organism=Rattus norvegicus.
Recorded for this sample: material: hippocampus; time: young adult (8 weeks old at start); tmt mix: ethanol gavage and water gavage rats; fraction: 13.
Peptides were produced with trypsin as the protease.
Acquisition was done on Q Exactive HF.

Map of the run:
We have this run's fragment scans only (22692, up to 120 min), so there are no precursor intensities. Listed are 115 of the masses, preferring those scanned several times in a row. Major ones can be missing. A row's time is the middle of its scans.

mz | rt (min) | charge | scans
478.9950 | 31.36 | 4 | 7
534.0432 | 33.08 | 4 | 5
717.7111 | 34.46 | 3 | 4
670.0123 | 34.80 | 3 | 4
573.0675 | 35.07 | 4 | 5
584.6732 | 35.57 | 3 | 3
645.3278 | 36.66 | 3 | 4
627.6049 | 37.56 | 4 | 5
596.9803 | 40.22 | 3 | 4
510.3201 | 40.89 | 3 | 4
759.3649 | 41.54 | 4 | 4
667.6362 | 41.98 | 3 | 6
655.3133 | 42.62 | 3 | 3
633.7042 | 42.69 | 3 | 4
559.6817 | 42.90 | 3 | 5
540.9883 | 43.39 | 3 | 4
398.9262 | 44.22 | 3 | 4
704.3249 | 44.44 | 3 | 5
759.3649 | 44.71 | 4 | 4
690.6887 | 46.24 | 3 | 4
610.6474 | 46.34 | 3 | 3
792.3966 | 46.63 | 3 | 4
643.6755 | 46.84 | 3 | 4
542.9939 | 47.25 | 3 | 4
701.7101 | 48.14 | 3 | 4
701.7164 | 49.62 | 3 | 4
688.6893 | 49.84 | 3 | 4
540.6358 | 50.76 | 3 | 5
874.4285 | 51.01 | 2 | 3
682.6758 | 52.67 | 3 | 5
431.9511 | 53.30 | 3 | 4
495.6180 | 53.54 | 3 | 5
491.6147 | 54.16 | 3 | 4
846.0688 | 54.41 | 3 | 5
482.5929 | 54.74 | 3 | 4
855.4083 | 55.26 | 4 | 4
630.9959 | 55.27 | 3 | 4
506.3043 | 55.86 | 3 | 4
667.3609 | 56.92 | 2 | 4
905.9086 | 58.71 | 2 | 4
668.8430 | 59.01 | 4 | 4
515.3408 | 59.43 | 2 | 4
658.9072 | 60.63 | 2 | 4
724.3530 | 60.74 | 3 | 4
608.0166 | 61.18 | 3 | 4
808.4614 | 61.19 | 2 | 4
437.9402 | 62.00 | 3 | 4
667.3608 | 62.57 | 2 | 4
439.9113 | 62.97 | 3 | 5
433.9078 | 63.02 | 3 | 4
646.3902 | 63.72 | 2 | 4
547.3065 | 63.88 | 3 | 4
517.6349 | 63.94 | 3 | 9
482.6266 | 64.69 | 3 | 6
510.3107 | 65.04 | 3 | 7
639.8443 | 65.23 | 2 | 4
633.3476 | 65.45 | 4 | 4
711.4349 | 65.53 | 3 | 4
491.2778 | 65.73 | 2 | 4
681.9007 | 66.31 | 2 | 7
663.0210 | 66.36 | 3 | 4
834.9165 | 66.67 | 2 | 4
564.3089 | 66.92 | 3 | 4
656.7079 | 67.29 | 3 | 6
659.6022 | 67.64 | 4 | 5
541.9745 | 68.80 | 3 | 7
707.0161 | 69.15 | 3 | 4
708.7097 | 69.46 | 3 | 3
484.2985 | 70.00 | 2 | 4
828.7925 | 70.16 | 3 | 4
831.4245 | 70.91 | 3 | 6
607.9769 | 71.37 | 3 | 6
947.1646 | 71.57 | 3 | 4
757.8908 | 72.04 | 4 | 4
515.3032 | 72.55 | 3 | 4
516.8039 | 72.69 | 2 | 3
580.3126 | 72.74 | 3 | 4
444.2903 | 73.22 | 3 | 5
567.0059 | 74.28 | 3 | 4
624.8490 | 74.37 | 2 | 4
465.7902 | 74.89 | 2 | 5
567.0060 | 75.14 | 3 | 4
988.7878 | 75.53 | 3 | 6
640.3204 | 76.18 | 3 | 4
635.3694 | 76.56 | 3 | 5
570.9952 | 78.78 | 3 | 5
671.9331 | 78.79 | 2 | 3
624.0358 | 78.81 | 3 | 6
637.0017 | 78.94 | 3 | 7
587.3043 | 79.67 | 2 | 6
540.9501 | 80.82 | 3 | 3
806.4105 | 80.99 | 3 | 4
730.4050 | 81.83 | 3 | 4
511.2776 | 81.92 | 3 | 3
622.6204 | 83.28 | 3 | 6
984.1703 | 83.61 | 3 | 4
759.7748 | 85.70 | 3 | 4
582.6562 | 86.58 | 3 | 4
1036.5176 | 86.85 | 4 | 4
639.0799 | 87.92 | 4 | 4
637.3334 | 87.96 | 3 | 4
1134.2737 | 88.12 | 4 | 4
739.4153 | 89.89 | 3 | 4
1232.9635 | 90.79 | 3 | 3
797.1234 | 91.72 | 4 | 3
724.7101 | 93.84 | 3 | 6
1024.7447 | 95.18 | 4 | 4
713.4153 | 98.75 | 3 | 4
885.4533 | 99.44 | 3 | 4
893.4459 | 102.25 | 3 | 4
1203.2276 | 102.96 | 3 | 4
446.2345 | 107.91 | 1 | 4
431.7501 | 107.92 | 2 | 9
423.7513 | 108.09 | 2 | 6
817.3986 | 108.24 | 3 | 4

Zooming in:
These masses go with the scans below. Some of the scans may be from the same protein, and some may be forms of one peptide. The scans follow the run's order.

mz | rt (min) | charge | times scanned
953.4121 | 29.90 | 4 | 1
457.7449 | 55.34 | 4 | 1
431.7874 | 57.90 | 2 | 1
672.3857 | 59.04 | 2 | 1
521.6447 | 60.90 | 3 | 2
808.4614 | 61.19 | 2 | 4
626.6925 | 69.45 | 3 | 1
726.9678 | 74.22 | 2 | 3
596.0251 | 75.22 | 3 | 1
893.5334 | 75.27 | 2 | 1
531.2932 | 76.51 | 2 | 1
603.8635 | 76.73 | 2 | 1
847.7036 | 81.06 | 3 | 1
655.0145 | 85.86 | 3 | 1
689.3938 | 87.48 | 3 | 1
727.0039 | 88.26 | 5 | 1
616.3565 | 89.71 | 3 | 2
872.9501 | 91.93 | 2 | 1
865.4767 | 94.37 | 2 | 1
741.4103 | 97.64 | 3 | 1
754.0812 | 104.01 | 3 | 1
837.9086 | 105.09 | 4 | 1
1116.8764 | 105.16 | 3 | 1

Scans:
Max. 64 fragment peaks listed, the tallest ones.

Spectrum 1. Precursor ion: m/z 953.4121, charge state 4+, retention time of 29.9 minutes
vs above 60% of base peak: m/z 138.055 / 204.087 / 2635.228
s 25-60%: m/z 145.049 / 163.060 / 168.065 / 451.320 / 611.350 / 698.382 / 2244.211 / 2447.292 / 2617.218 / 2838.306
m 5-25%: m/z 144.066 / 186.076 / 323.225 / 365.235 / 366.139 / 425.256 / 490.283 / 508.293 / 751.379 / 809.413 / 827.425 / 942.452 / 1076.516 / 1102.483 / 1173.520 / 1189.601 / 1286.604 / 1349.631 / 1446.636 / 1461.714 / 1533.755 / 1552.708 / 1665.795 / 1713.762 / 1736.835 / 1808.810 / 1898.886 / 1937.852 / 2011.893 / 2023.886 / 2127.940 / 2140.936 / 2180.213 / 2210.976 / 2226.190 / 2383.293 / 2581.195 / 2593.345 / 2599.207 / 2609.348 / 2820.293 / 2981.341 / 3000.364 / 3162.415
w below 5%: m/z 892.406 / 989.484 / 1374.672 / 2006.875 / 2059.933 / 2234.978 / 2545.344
What it could be:
#1 (+304.21)-N(+1378.48)ETHSIC(+57.02)LAC(+57.02)DESC(+57.02)K(+304.21) [fairly confident, 90%]
From: Protein disulfide isomerase Creld2 (Creld2, Q4G063)
Peak identities:
- 138.055: HexNAc fragment
- 2635.228: Y1
- 204.087: HexNAc
- 611.350: y2
- 168.065: HexNAc-2H2O
- 698.382: y3
- 451.320: y1
- 2838.306: Y2
- 186.076: HexNAc-H2O
- 3000.364: Y3
- 1102.483: y6
- 1173.520: y7
- 366.139: HexHexNAc
- 827.425: y4
- 1446.636: y9
- 942.452: y5
- 144.066: HexNAc fragment
- 1286.604: y8
- 3162.415: Y4
- 809.413: y4-H2O
- 892.406: y12^2

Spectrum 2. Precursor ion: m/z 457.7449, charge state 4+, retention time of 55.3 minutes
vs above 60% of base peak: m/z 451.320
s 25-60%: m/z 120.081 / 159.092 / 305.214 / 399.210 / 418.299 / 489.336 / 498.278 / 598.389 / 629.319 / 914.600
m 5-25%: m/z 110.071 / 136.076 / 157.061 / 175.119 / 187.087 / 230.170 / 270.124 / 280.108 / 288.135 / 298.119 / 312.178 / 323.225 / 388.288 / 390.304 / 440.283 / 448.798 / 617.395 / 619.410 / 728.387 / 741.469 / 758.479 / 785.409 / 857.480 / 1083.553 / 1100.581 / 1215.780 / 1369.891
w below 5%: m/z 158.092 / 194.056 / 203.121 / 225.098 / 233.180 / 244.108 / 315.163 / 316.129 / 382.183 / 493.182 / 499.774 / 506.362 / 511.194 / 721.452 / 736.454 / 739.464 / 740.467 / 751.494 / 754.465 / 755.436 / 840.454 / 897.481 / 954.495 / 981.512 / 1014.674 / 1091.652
What it could be:
#1 (+304.21)-LAQS(-18.01)NGWGVMVSHR [fairly confident, 85%]
#2 none of these [doubtful, 15%]
From: Alpha-enolase (Eno1, P04764) (or a close relative)
Peak identities:
- 418.299: b1
- 629.319: y5
- 399.210: y3
- 305.214: cleaved tag
- 489.336: b2
- 498.278: y4
- 159.092: imm. W
- 110.071: imm. H
- 785.409: y7
- 175.119: y1
- 1100.581: b8
- 390.304: a1
- 1083.553: b8-NH3
- 857.480: b6
- 728.387: y6
- 617.395: b3
- 312.178: y2
- 225.098: int(SH)
- 840.454: b6-NH3
- 158.092: y1-NH3
- 382.183: y3-NH3
- 244.108: int(GW)
- 315.163: y5^2

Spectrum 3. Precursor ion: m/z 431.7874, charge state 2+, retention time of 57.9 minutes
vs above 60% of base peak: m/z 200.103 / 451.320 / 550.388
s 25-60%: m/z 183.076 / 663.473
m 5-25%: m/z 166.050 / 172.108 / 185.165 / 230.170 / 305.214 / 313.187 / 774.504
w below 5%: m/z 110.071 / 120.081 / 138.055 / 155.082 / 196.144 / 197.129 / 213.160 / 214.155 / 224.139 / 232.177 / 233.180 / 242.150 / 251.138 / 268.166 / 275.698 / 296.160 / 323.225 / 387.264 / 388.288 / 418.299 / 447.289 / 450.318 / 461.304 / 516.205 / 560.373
What it could be: not identified

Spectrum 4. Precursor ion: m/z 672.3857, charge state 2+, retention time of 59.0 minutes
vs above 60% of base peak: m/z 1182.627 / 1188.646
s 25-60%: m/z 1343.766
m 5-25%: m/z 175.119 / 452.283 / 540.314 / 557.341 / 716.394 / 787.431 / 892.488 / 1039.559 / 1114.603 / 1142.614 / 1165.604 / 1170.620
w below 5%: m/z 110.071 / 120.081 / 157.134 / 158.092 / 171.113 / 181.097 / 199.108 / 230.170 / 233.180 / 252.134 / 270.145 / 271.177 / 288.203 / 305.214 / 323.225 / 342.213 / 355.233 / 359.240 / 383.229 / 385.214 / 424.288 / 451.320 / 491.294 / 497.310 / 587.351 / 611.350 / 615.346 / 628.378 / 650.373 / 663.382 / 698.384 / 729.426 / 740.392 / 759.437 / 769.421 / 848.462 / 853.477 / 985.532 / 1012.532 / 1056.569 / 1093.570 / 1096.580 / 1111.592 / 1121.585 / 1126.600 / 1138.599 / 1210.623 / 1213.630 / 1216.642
What it could be:
#1 (+304.21)-FYTAPTAIR [confident, 99%]
From: Propionate--CoA ligase (Acss2, A0A8I6GJ11)
Peak identities:
- 1343.766: parent
- 787.431: b4
- 175.119: y1
- 892.488: y8
- 452.283: b1
- 716.394: b3
- 540.314: y5-NH3
- 557.341: y5
- 729.426: y7
- 305.214: cleaved tag
- 628.378: y6
- 615.346: b2
- 270.145: int(TAP)
- 424.288: a1
- 1056.569: b7
- 985.532: b6
- 252.134: int(TAP-H2O)
- 769.421: b4-H2O
- 698.384: b3-H2O
- 611.350: y6-NH3
- 271.177: y2-NH3
- 158.092: y1-NH3
- 120.081: imm. F
- 759.437: a4
- 342.213: y3-NH3
- 383.229: int(PTAI)
- 359.240: y3
- 288.203: y2
- 663.382: parent-H2O^2
- 587.351: a2

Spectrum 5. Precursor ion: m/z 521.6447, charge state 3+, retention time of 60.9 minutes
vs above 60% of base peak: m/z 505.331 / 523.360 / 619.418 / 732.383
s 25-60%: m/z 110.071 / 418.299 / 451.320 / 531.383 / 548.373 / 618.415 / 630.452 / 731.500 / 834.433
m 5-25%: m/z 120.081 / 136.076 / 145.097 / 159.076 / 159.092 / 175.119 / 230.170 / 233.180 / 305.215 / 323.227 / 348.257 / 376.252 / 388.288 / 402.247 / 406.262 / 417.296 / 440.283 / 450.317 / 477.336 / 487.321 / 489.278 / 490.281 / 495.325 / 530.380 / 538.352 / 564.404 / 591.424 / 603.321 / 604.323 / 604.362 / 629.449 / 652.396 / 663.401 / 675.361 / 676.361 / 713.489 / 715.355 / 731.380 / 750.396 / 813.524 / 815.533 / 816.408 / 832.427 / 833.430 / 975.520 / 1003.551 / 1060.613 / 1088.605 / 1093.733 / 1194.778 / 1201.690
What it could be:
#1 (+304.21)-TVLITGANSGLGR [confident, 99%]
From: Retinol dehydrogenase 14 (Rdh14, A6HAN7)
Peak identities:
- 505.331: b2
- 618.415: b3
- 731.500: b4
- 305.215: cleaved tag
- 406.262: b1
- 402.247: y4
- 713.489: b4-H2O
- 175.119: y1
- 731.380: y8
- 477.336: a2
- 832.427: y9
- 487.321: b2-H2O
- 603.321: y6
- 489.278: y5

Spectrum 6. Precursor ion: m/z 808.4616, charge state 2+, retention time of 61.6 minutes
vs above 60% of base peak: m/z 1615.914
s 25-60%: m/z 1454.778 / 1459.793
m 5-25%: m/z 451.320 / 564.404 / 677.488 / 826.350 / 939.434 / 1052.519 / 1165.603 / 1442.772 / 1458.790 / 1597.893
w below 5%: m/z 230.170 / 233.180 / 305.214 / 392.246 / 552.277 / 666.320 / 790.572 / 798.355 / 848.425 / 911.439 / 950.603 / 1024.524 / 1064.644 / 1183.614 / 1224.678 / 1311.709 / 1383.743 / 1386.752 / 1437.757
What it could be:
#1 (+304.21)-SC(+57.02)NC(+57.02)LLLK(+304.21) [confident, 99%]
From: Alpha-enolase (Eno1, P04764)
Peak identities:
- 1615.914: parent
- 1052.519: b6
- 1165.603: b7
- 939.434: b5
- 451.320: y1
- 564.404: y2
- 826.350: b4
- 677.488: y3
- 790.572: y4
- 911.439: a5
- 392.246: b1
- 666.320: b3
- 305.214: cleaved tag
- 798.355: a4
- 950.603: y5
- 1224.678: y7
- 1064.644: y6
- 1024.524: a6
- 552.277: b2

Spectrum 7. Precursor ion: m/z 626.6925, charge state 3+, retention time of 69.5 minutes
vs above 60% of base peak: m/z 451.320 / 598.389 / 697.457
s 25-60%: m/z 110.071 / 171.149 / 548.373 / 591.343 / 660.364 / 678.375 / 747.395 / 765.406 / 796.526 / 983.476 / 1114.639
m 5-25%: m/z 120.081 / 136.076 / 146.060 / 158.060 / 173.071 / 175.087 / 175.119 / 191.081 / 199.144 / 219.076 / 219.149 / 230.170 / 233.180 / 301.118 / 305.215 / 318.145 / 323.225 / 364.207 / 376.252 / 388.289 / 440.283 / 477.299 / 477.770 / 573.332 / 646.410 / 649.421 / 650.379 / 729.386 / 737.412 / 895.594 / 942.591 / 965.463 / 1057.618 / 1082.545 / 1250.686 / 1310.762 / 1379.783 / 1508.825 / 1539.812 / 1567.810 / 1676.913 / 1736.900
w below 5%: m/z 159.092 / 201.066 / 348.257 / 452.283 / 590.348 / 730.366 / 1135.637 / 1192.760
What it could be:
#1 (+304.21)-ATNSSW(+31.99)VVVFK(+304.21) [fairly confident, 90%]
From: Clathrin coat assembly protein AP180 (Snap91, Q05140)
Peak identities:
- 598.389: y2
- 451.320: y1
- 697.457: y3
- 765.406: b5
- 983.476: b6
- 678.375: b4
- 747.395: b5-H2O
- 660.364: b4-H2O
- 171.149: int(VV-CO)
- 591.343: b3
- 796.526: y4
- 199.144: int(VV)
- 120.081: imm. F
- 376.252: b1
- 965.463: b6-H2O
- 305.215: cleaved tag
- 477.299: b2
- 318.145: int(W(+31.99)V)
- 1082.545: b7
- 895.594: y5
- 737.412: a5
- 650.379: a4
- 573.332: b3-H2O
- 159.092: imm. W
- 348.257: a1

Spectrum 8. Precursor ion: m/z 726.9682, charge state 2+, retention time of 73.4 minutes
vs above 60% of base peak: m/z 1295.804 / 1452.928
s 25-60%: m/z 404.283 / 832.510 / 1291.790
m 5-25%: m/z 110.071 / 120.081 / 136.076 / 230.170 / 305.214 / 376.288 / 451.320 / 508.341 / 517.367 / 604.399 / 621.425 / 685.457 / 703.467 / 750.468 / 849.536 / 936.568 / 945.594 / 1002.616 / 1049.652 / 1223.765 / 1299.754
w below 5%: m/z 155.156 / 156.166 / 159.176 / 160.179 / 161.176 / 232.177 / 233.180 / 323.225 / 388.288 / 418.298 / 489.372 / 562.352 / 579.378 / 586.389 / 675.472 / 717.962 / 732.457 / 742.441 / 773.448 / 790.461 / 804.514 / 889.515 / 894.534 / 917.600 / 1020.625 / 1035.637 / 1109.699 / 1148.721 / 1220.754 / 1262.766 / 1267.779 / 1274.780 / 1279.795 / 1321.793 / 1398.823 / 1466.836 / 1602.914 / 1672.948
What it could be:
#1 (+304.21)-VLSVELGK(+304.21) [confident, 99%]
From: Acyl-CoA (8-3)-desaturase (Fads1, Q920R3)
Peak identities:
- 1452.928: parent
- 404.283: b1
- 832.510: b5
- 1049.652: y7
- 508.341: y2
- 936.568: y6
- 451.320: y1
- 750.468: y4
- 621.425: y3
- 517.367: b2
- 604.399: b3
- 945.594: b6
- 376.288: a1
- 305.214: cleaved tag
- 703.467: b4
- 849.536: y5
- 1002.616: b7
- 685.457: b4-H2O
- 675.472: a4
- 586.389: b3-H2O
- 717.962: parent-H2O^2
- 804.514: a5
- 732.457: y4-H2O
- 917.600: a6
- 489.372: a2

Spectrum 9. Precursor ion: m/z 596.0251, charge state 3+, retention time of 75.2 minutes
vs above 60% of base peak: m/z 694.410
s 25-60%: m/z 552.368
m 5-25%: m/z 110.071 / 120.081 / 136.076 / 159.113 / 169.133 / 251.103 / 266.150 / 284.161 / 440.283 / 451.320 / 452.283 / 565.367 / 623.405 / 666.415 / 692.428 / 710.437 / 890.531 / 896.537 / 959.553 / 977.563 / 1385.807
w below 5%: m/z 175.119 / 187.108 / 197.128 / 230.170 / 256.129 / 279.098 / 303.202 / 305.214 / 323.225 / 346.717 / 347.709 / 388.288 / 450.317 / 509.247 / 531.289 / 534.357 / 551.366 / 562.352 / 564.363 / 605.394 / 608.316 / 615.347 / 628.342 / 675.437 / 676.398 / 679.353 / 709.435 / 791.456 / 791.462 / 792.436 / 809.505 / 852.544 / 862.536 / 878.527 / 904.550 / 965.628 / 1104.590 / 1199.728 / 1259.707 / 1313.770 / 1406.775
What it could be:
#1 (+304.21)-FLEPVSVSATK(+304.21) [confident, 99%]
From: Archaemetzincin-2 (Amz2, Q400C7)
Peak identities:
- 694.410: b3
- 552.368: y2
- 710.437: y4
- 451.320: y1
- 266.150: int(PVS-H2O)
- 959.553: b6-H2O
- 565.367: b2
- 890.531: b5
- 623.405: y3
- 452.283: b1
- 120.081: imm. F
- 169.133: int(PV-CO)
- 977.563: b6
- 159.113: int(VS-CO)
- 692.428: y4-H2O
- 666.415: a3
- 284.161: int(PVS)
- 896.537: y6
- 534.357: y2-H2O
- 305.214: cleaved tag
- 187.108: int(VS)
- 791.462: b4
- 862.536: a5
- 197.128: int(PV)
- 809.505: y5
- 605.394: y3-H2O
- 878.527: y6-H2O
- 303.202: y3-H2O^2
- 346.717: y4-H2O^2
- 676.398: b3-H2O

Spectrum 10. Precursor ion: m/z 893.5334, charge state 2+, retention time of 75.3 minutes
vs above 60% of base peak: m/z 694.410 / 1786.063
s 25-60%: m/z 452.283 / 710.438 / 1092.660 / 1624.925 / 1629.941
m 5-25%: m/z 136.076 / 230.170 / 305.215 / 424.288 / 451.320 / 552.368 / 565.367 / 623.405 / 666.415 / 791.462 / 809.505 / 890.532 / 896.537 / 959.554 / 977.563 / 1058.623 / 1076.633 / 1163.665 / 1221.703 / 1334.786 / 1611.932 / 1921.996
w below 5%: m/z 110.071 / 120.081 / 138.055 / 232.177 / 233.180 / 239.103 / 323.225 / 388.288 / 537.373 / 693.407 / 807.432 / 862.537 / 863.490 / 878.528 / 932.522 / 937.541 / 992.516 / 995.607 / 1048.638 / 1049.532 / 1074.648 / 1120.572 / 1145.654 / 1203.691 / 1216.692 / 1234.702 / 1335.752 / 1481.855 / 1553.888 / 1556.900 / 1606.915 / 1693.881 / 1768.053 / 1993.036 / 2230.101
The same neutral mass as scan 9, at another charge and at about the same time. The peaks in common include that scan's b5, b6, y1, y2, y3, y4, y5 and y6.
What it could be:
#1 (+304.21)-FLEPVSVSATK(+304.21) [confident, 99%]
From: Archaemetzincin-2 (Amz2, Q400C7)
Peak identities:
- 1786.063: parent
- 694.410: b3
- 1092.660: y8
- 452.283: b1
- 710.438: y4
- 565.367: b2
- 896.537: y6
- 451.320: y1
- 890.532: b5
- 552.368: y2
- 305.215: cleaved tag
- 623.405: y3
- 424.288: a1
- 666.415: a3
- 977.563: b6
- 1221.703: y9
- 809.505: y5
- 1076.633: b7
- 1058.623: b7-H2O
- 1334.786: y10
- 1163.665: b8
- 791.462: b4
- 959.554: b6-H2O
- 1074.648: y8-H2O
- 120.081: imm. F
- 1335.752: b10
- 1203.691: y9-H2O
- 1234.702: b9
- 862.537: a5
- 537.373: a2
- 995.607: y7
- 1216.692: b9-H2O
- 1048.638: a7
- 878.528: y6-H2O
- 693.407: y4-NH3
- 1145.654: b8-H2O

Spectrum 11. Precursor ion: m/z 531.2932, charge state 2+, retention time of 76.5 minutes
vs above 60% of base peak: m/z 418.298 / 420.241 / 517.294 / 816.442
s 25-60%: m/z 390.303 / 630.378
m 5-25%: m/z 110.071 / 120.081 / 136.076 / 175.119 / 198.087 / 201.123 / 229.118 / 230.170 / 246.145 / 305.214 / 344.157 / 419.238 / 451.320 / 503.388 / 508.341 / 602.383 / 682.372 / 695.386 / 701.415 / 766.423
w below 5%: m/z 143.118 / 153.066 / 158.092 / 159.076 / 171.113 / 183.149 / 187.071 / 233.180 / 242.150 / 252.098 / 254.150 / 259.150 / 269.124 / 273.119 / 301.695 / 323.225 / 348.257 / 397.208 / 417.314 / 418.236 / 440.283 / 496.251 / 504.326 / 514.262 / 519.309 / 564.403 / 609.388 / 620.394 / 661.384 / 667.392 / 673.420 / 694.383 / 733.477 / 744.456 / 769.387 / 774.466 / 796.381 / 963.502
What it could be:
#1 (+304.21)-DPLADLN [fairly confident, 85%]
#2 none of these [doubtful, 15%]
From: Clathrin coat assembly protein AP180 (Snap91, Q05140)
Peak identities:
- 816.442: b5
- 420.241: b1
- 517.294: b2
- 630.378: b3
- 305.214: cleaved tag
- 602.383: a3
- 701.415: b4
- 229.118: y2-NH3
- 246.145: y2
- 397.208: int(PLAD)
- 187.071: int(AD)
- 673.420: a4
- 159.076: int(AD-CO)

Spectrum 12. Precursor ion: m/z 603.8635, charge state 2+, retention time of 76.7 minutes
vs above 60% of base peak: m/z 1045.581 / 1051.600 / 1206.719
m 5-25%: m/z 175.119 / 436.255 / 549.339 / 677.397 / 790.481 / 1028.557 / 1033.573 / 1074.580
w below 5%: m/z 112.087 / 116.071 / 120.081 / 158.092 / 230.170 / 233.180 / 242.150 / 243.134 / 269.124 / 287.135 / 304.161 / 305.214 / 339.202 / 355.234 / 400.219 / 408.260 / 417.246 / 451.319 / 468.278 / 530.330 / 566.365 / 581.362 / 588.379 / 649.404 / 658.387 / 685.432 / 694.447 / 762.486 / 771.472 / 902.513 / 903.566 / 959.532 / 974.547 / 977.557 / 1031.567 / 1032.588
What it could be:
#1 (+304.21)-MLQLLER [confident, 99%]
From: Ethylmalonyl-CoA decarboxylase (Echdc1, Q6AYG5)
Peak identities:
- 1206.719: parent
- 175.119: y1
- 677.397: b3
- 790.481: b4
- 549.339: b2
- 436.255: b1
- 771.472: y6
- 903.566: b5
- 305.214: cleaved tag
- 287.135: y2-NH3
- 158.092: y1-NH3
- 658.387: y5
- 400.219: y3-NH3
- 530.330: y4
- 112.087: imm. R-NH3
- 304.161: y2
- 417.246: y3
- 408.260: a1
- 762.486: a4
- 649.404: a3

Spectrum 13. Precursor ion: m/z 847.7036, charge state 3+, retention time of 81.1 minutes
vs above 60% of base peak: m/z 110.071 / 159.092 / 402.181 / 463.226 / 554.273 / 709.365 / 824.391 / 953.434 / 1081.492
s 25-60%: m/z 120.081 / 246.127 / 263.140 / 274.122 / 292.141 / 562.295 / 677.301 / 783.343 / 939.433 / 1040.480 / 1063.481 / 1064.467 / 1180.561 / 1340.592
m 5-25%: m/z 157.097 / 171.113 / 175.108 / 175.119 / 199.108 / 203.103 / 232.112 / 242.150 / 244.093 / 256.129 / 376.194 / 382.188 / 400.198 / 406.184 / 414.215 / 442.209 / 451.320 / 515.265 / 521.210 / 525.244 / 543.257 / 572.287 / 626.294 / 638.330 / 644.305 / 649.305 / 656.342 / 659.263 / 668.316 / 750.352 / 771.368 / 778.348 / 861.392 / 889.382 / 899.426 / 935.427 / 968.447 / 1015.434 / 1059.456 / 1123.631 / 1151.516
What it could be:
#1 C(+57.02)LQLGPEC(+57.02)GWC(+57.02)VQEDFVSGGSR [confident, 99%]
From: Integrin beta (Itgb8, A0ABK0L719)
Peak identities:
- 1081.492: y10
- 953.434: y9
- 824.391: y8
- 709.365: y7
- 159.092: imm. W
- 463.226: y5
- 402.181: b3
- 554.273: b5-H2O
- 1180.561: y11
- 246.127: a2
- 1340.592: y12
- 562.295: y6
- 1064.467: y10-NH3
- 274.122: b2
- 120.081: imm. F
- 783.343: y14-H2O^2
- 1063.481: y10-H2O
- 376.194: y4
- 1015.434: b9
- 515.265: b4
- 175.119: y1
- 572.287: b5
- 935.427: y9-H2O
- 242.150: int(LQ)
- 171.113: int(LG)

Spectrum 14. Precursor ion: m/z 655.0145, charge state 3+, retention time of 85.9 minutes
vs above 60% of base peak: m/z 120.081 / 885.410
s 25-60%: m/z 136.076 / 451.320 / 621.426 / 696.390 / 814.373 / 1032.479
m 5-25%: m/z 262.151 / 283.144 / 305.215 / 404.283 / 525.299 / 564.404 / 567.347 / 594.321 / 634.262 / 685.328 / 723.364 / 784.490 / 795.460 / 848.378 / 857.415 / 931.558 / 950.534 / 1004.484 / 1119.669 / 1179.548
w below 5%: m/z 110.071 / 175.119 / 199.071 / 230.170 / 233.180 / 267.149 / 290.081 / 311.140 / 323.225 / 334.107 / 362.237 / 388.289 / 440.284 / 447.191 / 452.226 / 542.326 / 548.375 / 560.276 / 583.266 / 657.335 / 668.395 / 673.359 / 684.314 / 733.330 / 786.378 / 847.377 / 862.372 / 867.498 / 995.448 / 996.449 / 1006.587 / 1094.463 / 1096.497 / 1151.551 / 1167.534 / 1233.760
What it could be:
#1 (+304.21)-GYC(+57.02)EAFFYGLK(+304.21) [confident, 99%]
From: Archaemetzincin-2 (Amz2, Q400C7)
Peak identities:
- 120.081: imm. F
- 885.410: b5
- 814.373: b4
- 621.426: y3
- 451.320: y1
- 1032.479: b6
- 136.076: imm. Y
- 784.490: y4
- 685.328: b3
- 525.299: b2
- 564.404: y2
- 1004.484: a6
- 283.144: int(FY-CO)
- 857.415: a5
- 1179.548: b7
- 305.215: cleaved tag
- 931.558: y5
- 786.378: a4
- 362.237: b1
- 311.140: int(FY)
- 290.081: int(C(+57.02)E)
- 657.335: a3
- 1151.551: a7

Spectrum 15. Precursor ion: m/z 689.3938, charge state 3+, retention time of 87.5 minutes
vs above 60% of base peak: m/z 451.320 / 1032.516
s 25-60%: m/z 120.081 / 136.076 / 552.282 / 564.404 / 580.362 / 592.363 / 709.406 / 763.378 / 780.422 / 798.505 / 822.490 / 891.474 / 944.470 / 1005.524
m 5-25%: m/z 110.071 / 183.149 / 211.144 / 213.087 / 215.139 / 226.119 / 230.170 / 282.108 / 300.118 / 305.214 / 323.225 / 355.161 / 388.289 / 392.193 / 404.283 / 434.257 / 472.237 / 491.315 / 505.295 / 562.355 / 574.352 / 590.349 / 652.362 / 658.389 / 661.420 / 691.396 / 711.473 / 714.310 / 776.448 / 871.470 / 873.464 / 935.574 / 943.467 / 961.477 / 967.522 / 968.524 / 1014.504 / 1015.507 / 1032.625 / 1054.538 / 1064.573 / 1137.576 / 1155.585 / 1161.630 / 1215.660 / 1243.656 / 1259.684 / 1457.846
What it could be:
#1 (+304.21)-VSTPSDYTLSFLK(+304.21) [confident, 99%]
From: Menin (Men1, Q9WVR8)
Peak identities:
- 451.320: y1
- 891.474: b6
- 120.081: imm. F
- 592.363: b3
- 136.076: imm. Y
- 564.404: y2
- 798.505: y4
- 1155.585: b8
- 1137.576: b8-H2O
- 1054.538: b7
- 711.473: y3
- 305.214: cleaved tag
- 300.118: int(PSD)
- 574.352: b3-H2O
- 776.448: b5
- 404.283: b1
- 282.108: int(PSD-H2O)
- 873.464: b6-H2O
- 491.315: b2

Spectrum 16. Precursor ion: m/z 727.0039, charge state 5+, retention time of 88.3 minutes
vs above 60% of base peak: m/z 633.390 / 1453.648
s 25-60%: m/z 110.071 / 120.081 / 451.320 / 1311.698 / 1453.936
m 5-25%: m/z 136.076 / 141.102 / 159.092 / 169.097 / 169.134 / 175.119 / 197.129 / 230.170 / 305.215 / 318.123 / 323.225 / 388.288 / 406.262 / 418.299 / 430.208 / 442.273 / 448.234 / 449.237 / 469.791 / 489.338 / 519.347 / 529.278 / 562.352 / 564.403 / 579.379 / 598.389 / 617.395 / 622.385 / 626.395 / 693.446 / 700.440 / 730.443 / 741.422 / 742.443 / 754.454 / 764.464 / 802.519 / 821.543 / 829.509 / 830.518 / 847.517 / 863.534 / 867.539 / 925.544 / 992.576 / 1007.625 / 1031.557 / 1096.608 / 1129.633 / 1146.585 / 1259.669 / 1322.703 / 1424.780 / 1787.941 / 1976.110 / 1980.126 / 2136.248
What it could be:
#1 (+304.21)-HIADLAGNPEVILPVPAFNVIN(+0.98)GGSHAGNK(+304.21) [fairly confident, 90%]
From: Alpha-enolase (Eno1, P04764)
Peak identities:
- 451.320: y1
- 120.081: imm. F
- 110.071: imm. H
- 1096.608: b8
- 305.215: cleaved tag
- 1146.585: y9
- 1322.703: b10
- 1259.669: y10
- 1787.941: y15
- 430.208: int(PAFN)
- 622.385: y3
- 1031.557: y8
- 626.395: b3
- 741.422: b4
- 925.544: b6
- 529.278: int(PAFNV)
- 442.273: b1

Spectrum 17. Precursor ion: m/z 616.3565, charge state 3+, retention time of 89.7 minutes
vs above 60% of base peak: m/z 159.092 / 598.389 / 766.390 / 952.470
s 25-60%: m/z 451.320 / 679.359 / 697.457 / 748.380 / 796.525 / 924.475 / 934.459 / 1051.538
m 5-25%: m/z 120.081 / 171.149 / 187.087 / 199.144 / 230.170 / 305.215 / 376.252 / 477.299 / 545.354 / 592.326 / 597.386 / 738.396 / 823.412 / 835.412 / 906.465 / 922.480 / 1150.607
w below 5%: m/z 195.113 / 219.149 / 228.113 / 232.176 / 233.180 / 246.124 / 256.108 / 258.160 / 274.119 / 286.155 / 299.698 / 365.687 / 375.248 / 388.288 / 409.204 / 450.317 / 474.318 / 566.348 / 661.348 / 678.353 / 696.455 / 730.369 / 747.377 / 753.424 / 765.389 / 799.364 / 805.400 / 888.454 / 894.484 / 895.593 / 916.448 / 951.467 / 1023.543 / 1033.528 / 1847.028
Relative to scan 7, this peptide measures about 31.01 Da lighter. The peaks in common include scan 7's b1, b2, y1, y2, y3, y4 and y5. Moved by the same mass: that scan's b6 to 952.470, b7 to 1051.538.
What it could be:
#1 (+304.21)-ATN(+0.98)SSWVVVFK(+304.21) [confident, 99%]
From: Clathrin coat assembly protein AP180 (Snap91, Q05140)
Peak identities:
- 598.389: y2
- 159.092: imm. W
- 766.390: b5
- 952.470: b6
- 748.380: b5-H2O
- 451.320: y1
- 697.457: y3
- 1051.538: b7
- 679.359: b4
- 796.525: y4
- 924.475: a6
- 934.459: b6-H2O
- 592.326: b3
- 120.081: imm. F
- 171.149: int(VV-CO)
- 376.252: b1
- 477.299: b2
- 1150.607: b8
- 305.215: cleaved tag
- 199.144: int(VV)
- 738.396: a5
- 661.348: b4-H2O
- 1023.543: a7
- 274.119: int(SW)
- 256.108: int(SW-H2O)
- 895.593: y5
- 246.124: int(SW-CO)
- 1033.528: b7-H2O
- 299.698: y2^2
- 258.160: int(WV-CO)
- 286.155: int(WV)

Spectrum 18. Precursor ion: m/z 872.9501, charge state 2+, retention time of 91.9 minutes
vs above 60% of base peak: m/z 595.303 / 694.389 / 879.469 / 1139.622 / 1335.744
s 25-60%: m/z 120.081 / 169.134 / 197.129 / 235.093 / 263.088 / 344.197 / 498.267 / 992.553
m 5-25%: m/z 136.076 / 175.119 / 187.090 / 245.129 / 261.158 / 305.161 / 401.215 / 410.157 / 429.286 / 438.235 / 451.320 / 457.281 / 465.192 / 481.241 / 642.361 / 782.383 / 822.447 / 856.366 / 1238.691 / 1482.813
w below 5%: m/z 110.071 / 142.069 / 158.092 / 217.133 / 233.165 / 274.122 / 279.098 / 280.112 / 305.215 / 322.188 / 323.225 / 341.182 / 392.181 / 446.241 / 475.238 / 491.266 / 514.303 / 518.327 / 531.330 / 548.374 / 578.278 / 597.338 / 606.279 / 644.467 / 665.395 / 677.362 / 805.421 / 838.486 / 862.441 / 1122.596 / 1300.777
What it could be:
#1 MMFPVFLGQPVPPER [confident, 99%]
From: glutathione transferase (Gstt3, A0A8I6GKZ0)
Peak identities:
- 1335.744: y12
- 879.469: y8
- 694.389: y6
- 1139.622: y10
- 498.267: y4
- 992.553: y9
- 235.093: a2
- 120.081: imm. F
- 263.088: b2
- 344.197: int(FPV)
- 169.134: int(PV-CO)
- 197.129: int(PV)
- 175.119: y1
- 481.241: y4-NH3
- 1238.691: y11
- 1482.813: y13
- 822.447: y7
- 642.361: int(PVFLGQ)
- 245.129: int(FP)
- 457.281: int(PVFL)
- 410.157: b3
- 401.215: y3
- 261.158: int(FL)
- 805.421: y7-NH3
- 446.241: int(FLGQ)
- 217.133: int(FP-CO)
- 233.165: int(FL-CO)
- 597.338: y5
- 862.441: y8-NH3
- 491.266: int(FPVF)
- 158.092: y1-NH3
- 606.279: b5
- 677.362: y6-NH3
- 1122.596: y10-NH3
- 514.303: int(PVFLG)
- 475.238: int(MFPV)

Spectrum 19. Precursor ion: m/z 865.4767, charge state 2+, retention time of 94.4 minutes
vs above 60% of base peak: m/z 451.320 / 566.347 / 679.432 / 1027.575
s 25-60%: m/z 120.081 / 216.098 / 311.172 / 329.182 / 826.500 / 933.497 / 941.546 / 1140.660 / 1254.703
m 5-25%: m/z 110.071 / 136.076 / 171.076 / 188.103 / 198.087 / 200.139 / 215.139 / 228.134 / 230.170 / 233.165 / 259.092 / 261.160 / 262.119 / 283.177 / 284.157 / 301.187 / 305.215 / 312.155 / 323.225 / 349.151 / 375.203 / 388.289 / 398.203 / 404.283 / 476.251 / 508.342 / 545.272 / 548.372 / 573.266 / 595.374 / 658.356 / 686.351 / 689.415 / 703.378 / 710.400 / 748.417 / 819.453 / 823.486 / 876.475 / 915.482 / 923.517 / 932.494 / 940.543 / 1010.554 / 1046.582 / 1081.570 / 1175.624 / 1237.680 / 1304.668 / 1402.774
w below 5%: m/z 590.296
What it could be:
#1 NTLFNLSNFLDK(+304.21) [confident, 99%]
From: Clathrin coat assembly protein AP180 (Snap91, Q05140) (or a close relative)
Peak identities:
- 1027.575: y6
- 451.320: y1
- 566.347: y2
- 679.432: y3
- 826.500: y4
- 216.098: b2
- 329.182: b3
- 311.172: b3-H2O
- 120.081: imm. F
- 1254.703: y8
- 1140.660: y7
- 941.546: y5 isotope
- 940.543: y5
- 198.087: b2-H2O
- 262.119: int(FN)
- 305.215: cleaved tag
- 375.203: int(LFN)
- 188.103: a2
- 1010.554: y6-NH3
- 476.251: b4
- 301.187: a3
- 703.378: b6
- 1237.680: y8-NH3
- 228.134: int(NL)
- 573.266: b5-NH3
- 686.351: b6-NH3
- 923.517: y5-NH3
- 261.160: int(LF)
- 200.139: int(NL-CO)
- 233.165: int(LF-CO)
- 312.155: b3-NH3
- 215.139: int(TL)
- 349.151: int(SNF)
- 590.296: b5

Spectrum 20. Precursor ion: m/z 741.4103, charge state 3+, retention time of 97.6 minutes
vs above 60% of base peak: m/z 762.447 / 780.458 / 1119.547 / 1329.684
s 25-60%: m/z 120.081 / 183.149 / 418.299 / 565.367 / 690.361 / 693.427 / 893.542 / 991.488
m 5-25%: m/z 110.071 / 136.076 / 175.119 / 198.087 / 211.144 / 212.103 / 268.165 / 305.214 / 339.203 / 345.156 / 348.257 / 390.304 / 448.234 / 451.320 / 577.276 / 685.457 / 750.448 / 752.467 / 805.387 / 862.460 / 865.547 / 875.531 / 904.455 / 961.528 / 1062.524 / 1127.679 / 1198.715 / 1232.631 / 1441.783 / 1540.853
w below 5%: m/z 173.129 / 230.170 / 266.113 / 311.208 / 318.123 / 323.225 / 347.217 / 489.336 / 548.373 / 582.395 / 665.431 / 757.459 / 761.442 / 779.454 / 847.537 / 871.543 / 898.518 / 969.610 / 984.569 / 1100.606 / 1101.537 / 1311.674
What it could be:
#1 (+304.21)-IFQSIPIGASVDLELC(+57.02)R [confident, 99%]
From: Membrane-associated guanylate kinase, WW and PDZ domain-containing protein 1 (Magi1, Q4L1J4)
Peak identities:
- 1329.684: y12
- 1119.547: y10
- 762.447: b4-H2O
- 780.458: b4
- 418.299: b1
- 183.149: int(IP-CO)
- 565.367: b2
- 690.361: y5
- 693.427: b3
- 120.081: imm. F
- 893.542: b5
- 991.488: y8
- 805.387: y6
- 1232.631: y11
- 875.531: b5-H2O
- 268.165: int(PIG)
- 1062.524: y9
- 904.455: y7
- 175.119: y1
- 865.547: a5
- 211.144: int(IP)
- 448.234: y3
- 305.214: cleaved tag
- 752.467: a4
- 390.304: a1
- 577.276: y4
- 339.203: int(PIGA)
- 1311.674: y12-H2O
- 318.123: y2-NH3
- 1101.537: y10-H2O
- 665.431: a3

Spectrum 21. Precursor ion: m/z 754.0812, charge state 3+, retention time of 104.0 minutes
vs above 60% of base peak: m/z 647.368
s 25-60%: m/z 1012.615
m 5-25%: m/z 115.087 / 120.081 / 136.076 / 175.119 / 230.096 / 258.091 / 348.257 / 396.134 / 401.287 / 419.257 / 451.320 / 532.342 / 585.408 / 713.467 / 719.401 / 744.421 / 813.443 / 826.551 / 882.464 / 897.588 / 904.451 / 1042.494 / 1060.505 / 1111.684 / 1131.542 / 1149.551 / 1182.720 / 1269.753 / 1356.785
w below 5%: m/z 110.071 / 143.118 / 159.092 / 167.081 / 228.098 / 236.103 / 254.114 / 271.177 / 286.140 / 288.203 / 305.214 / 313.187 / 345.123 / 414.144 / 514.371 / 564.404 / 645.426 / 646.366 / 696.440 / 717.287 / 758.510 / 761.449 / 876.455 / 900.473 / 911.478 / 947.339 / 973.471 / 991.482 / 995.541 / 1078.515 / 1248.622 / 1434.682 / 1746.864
What it could be:
#1 (+304.21)-NLDPC(+57.02)SSAVDALQALLLR [confident, 99%]
From: Maestro heat-like repeat family member 1 (Mroh1, A0A0G2JV05)
Peak identities:
- 647.368: b3
- 1012.615: y9
- 1111.684: y10
- 897.588: y8
- 713.467: y6
- 826.551: y7
- 904.451: b5
- 585.408: y5
- 744.421: b4
- 1182.720: y11
- 175.119: y1
- 532.342: b2
- 1356.785: y13
- 230.096: int(PC(+57.02)-CO)
- 1269.753: y12
- 1131.542: b8-H2O
- 258.091: int(PC(+57.02))
- 1060.505: b7-H2O
- 419.257: b1
- 401.287: y3
- 1149.551: b8
- 514.371: y4
- 288.203: y2
- 991.482: b6
- 876.455: a5
- 1248.622: b9
- 1078.515: b7
- 286.140: int(AVD)
- 313.187: int(ALQ)
- 696.440: y6-NH3
- 973.471: b6-H2O
- 305.214: cleaved tag
- 345.123: int(PC(+57.02)S)
- 1434.682: b11
- 1746.864: b14
- 271.177: y2-NH3

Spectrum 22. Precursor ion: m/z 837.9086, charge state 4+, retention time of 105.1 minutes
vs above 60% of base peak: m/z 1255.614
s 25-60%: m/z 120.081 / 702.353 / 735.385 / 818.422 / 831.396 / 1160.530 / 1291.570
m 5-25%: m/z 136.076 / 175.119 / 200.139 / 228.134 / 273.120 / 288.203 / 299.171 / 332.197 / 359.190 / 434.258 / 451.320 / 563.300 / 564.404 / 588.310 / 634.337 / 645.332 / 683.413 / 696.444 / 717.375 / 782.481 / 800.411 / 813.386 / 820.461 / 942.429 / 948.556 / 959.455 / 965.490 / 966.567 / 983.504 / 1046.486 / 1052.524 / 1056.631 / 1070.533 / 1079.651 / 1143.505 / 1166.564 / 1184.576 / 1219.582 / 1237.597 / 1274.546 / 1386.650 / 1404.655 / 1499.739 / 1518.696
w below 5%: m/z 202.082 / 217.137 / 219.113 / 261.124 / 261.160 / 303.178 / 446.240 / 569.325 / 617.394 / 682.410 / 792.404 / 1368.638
What it could be:
#1 (+304.21)-EEATTFSNAMLFALNIMNSQEGGPSTQR [confident, 99%]
From: Ena/VASP-like protein (Evl, O08719)
Peak identities:
- 1255.614: b9
- 120.081: imm. F
- 702.353: y7
- 818.422: b5-H2O
- 1291.570: y12
- 1160.530: y11
- 831.396: y8
- 735.385: b4
- 634.337: b3
- 965.490: b6-H2O
- 1046.486: y10
- 983.504: b6
- 1237.597: b9-H2O
- 588.310: y5
- 1052.524: b7-H2O
- 959.455: y9
- 563.300: b2
- 717.375: b4-H2O
- 1070.533: b7
- 1386.650: b10
- 645.332: y6
- 1518.696: y14
- 1274.546: y12-NH3
- 228.134: int(LN)
- 1143.505: y11-NH3
- 1404.655: y13
- 1184.576: b8
- 175.119: y1
- 1166.564: b8-H2O
- 332.197: int(LFA)
- 273.120: int(SNA)
- 200.139: int(LN-CO)
- 1499.739: b11
- 434.258: b1
- 299.171: int(ALN)
- 942.429: y9-NH3
- 813.386: y8-H2O
- 303.178: y2
- 202.082: int(SN)
- 261.160: int(LF)
- 1368.638: b10-H2O
- 446.240: int(FALN)
- 219.113: int(FA)

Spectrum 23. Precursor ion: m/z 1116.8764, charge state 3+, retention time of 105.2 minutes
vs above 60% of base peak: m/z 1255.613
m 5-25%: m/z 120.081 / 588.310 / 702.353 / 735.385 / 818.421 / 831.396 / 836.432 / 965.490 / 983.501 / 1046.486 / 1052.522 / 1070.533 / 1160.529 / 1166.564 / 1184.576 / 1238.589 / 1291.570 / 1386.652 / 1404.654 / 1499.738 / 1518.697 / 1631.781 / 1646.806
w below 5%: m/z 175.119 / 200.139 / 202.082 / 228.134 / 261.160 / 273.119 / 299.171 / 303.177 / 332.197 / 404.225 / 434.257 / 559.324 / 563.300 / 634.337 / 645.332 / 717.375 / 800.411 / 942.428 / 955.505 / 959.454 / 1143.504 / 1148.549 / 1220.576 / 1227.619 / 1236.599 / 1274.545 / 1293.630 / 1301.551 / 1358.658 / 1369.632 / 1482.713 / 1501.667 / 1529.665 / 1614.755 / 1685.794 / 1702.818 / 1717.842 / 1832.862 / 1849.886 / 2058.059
The same neutral mass as scan 22, in a different charge state and at about the same time. The peaks in common include scan 22's y7, y8, y9, y10, y11, y12, y13 and y14.
What it could be:
#1 (+304.21)-EEATTFSNAMLFALNIMNSQEGGPSTQR [confident, 99%]
From: Ena/VASP-like protein (Evl, O08719)
Peak identities:
- 1255.613: b9
- 1291.570: y12
- 1386.652: b10
- 702.353: y7
- 1518.697: y14
- 1160.529: y11
- 1499.738: b11
- 983.501: b6
- 965.490: b6-H2O
- 836.432: b5
- 818.421: b5-H2O
- 1070.533: b7
- 1046.486: y10
- 120.081: imm. F
- 1184.576: b8
- 735.385: b4
- 1052.522: b7-H2O
- 1166.564: b8-H2O
- 1404.654: y13
- 831.396: y8
- 1631.781: y15
- 588.310: y5
- 1646.806: b12
- 1238.589: b9-NH3
- 1702.818: y16
- 645.332: y6
- 634.337: b3
- 1369.632: b10-NH3
- 959.454: y9
- 2058.059: b16
- 1274.545: y12-NH3
- 1849.886: y17
- 1501.667: y14-NH3
- 1717.842: b13
- 175.119: y1
- 1143.504: y11-NH3
- 303.177: y2
- 404.225: y3
- 228.134: int(LN)
- 1482.713: b11-NH3
- 563.300: b2
- 1614.755: y15-NH3
- 434.257: b1
- 1685.794: y16-NH3
- 717.375: b4-H2O
- 332.197: int(LFA)
- 273.119: int(SNA)
- 1832.862: y17-NH3
- 200.139: int(LN-CO)
- 261.160: int(LF)
- 202.082: int(SN)
- 299.171: int(ALN)
- 955.505: a6
- 1358.658: a10
- 1227.619: a9
- 942.428: y9-NH3

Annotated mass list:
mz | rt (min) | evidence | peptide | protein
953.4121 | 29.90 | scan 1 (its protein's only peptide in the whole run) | (+304.21)-N(+1378.48)ETHSIC(+57.02)LAC(+57.02)DESC(+57.02)K(+304.21) | Creld2 (rests on one peptide)
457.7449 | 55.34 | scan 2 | (+304.21)-LAQS(-18.01)NGWGVMVSHR | Eno1 (or a close relative)
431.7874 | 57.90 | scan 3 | not assigned | -
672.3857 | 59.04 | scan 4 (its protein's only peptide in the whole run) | (+304.21)-FYTAPTAIR | Acss2 (rests on one peptide)
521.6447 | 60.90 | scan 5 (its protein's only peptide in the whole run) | (+304.21)-TVLITGANSGLGR | Rdh14 (rests on one peptide)
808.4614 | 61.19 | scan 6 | (+304.21)-SC(+57.02)NC(+57.02)LLLK(+304.21) | Eno1
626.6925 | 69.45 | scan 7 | (+304.21)-ATNSSW(+31.99)VVVFK(+304.21) | Snap91
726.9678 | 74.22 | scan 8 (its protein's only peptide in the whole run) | (+304.21)-VLSVELGK(+304.21) | Fads1 (rests on one peptide)
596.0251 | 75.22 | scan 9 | (+304.21)-FLEPVSVSATK(+304.21) | Amz2
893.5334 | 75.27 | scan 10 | (+304.21)-FLEPVSVSATK(+304.21) | Amz2
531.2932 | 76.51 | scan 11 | (+304.21)-DPLADLN | Snap91
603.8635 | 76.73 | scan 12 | (+304.21)-MLQLLER | Echdc1
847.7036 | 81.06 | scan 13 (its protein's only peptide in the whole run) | C(+57.02)LQLGPEC(+57.02)GWC(+57.02)VQEDFVSGGSR | Itgb8 (rests on one peptide)
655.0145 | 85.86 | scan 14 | (+304.21)-GYC(+57.02)EAFFYGLK(+304.21) | Amz2
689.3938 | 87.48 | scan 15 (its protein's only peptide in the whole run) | (+304.21)-VSTPSDYTLSFLK(+304.21) | Men1 (rests on one peptide)
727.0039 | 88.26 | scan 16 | (+304.21)-HIADLAGNPEVILPVPAFNVIN(+0.98)GGSHAGNK(+304.21) | Eno1
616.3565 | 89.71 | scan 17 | (+304.21)-ATN(+0.98)SSWVVVFK(+304.21) | Snap91
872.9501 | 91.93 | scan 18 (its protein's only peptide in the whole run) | MMFPVFLGQPVPPER | Gstt3 (rests on one peptide)
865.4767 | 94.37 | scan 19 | NTLFNLSNFLDK(+304.21) | Snap91 (or a close relative)
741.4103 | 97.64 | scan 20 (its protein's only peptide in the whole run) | (+304.21)-IFQSIPIGASVDLELC(+57.02)R | Magi1 (rests on one peptide)
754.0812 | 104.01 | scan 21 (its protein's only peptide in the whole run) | (+304.21)-NLDPC(+57.02)SSAVDALQALLLR | Mroh1 (rests on one peptide)
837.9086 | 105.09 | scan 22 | (+304.21)-EEATTFSNAMLFALNIMNSQEGGPSTQR | Evl
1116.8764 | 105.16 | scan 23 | (+304.21)-EEATTFSNAMLFALNIMNSQEGGPSTQR | Evl

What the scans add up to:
- Scans 2, 6 and 16: 3 peptides of Alpha-enolase (Eno1, P04764). These scans cover residues 133-162, 336-343 and 359-372 of its 434 residues. 1 of the peptides could also come from a close relative.
- Scans 7, 11, 17 and 19: 3 peptides of Clathrin coat assembly protein AP180 (Snap91, Q05140). These scans cover residues 67-77, 101-112 and 904-910 of its 915 residues. 1 of the peptides could also come from a close relative.
- Scans 9, 10 and 14: 2 peptides of Archaemetzincin-2 (Amz2, Q400C7). These scans cover residues 113-123 and 126-136 of its 359 residues.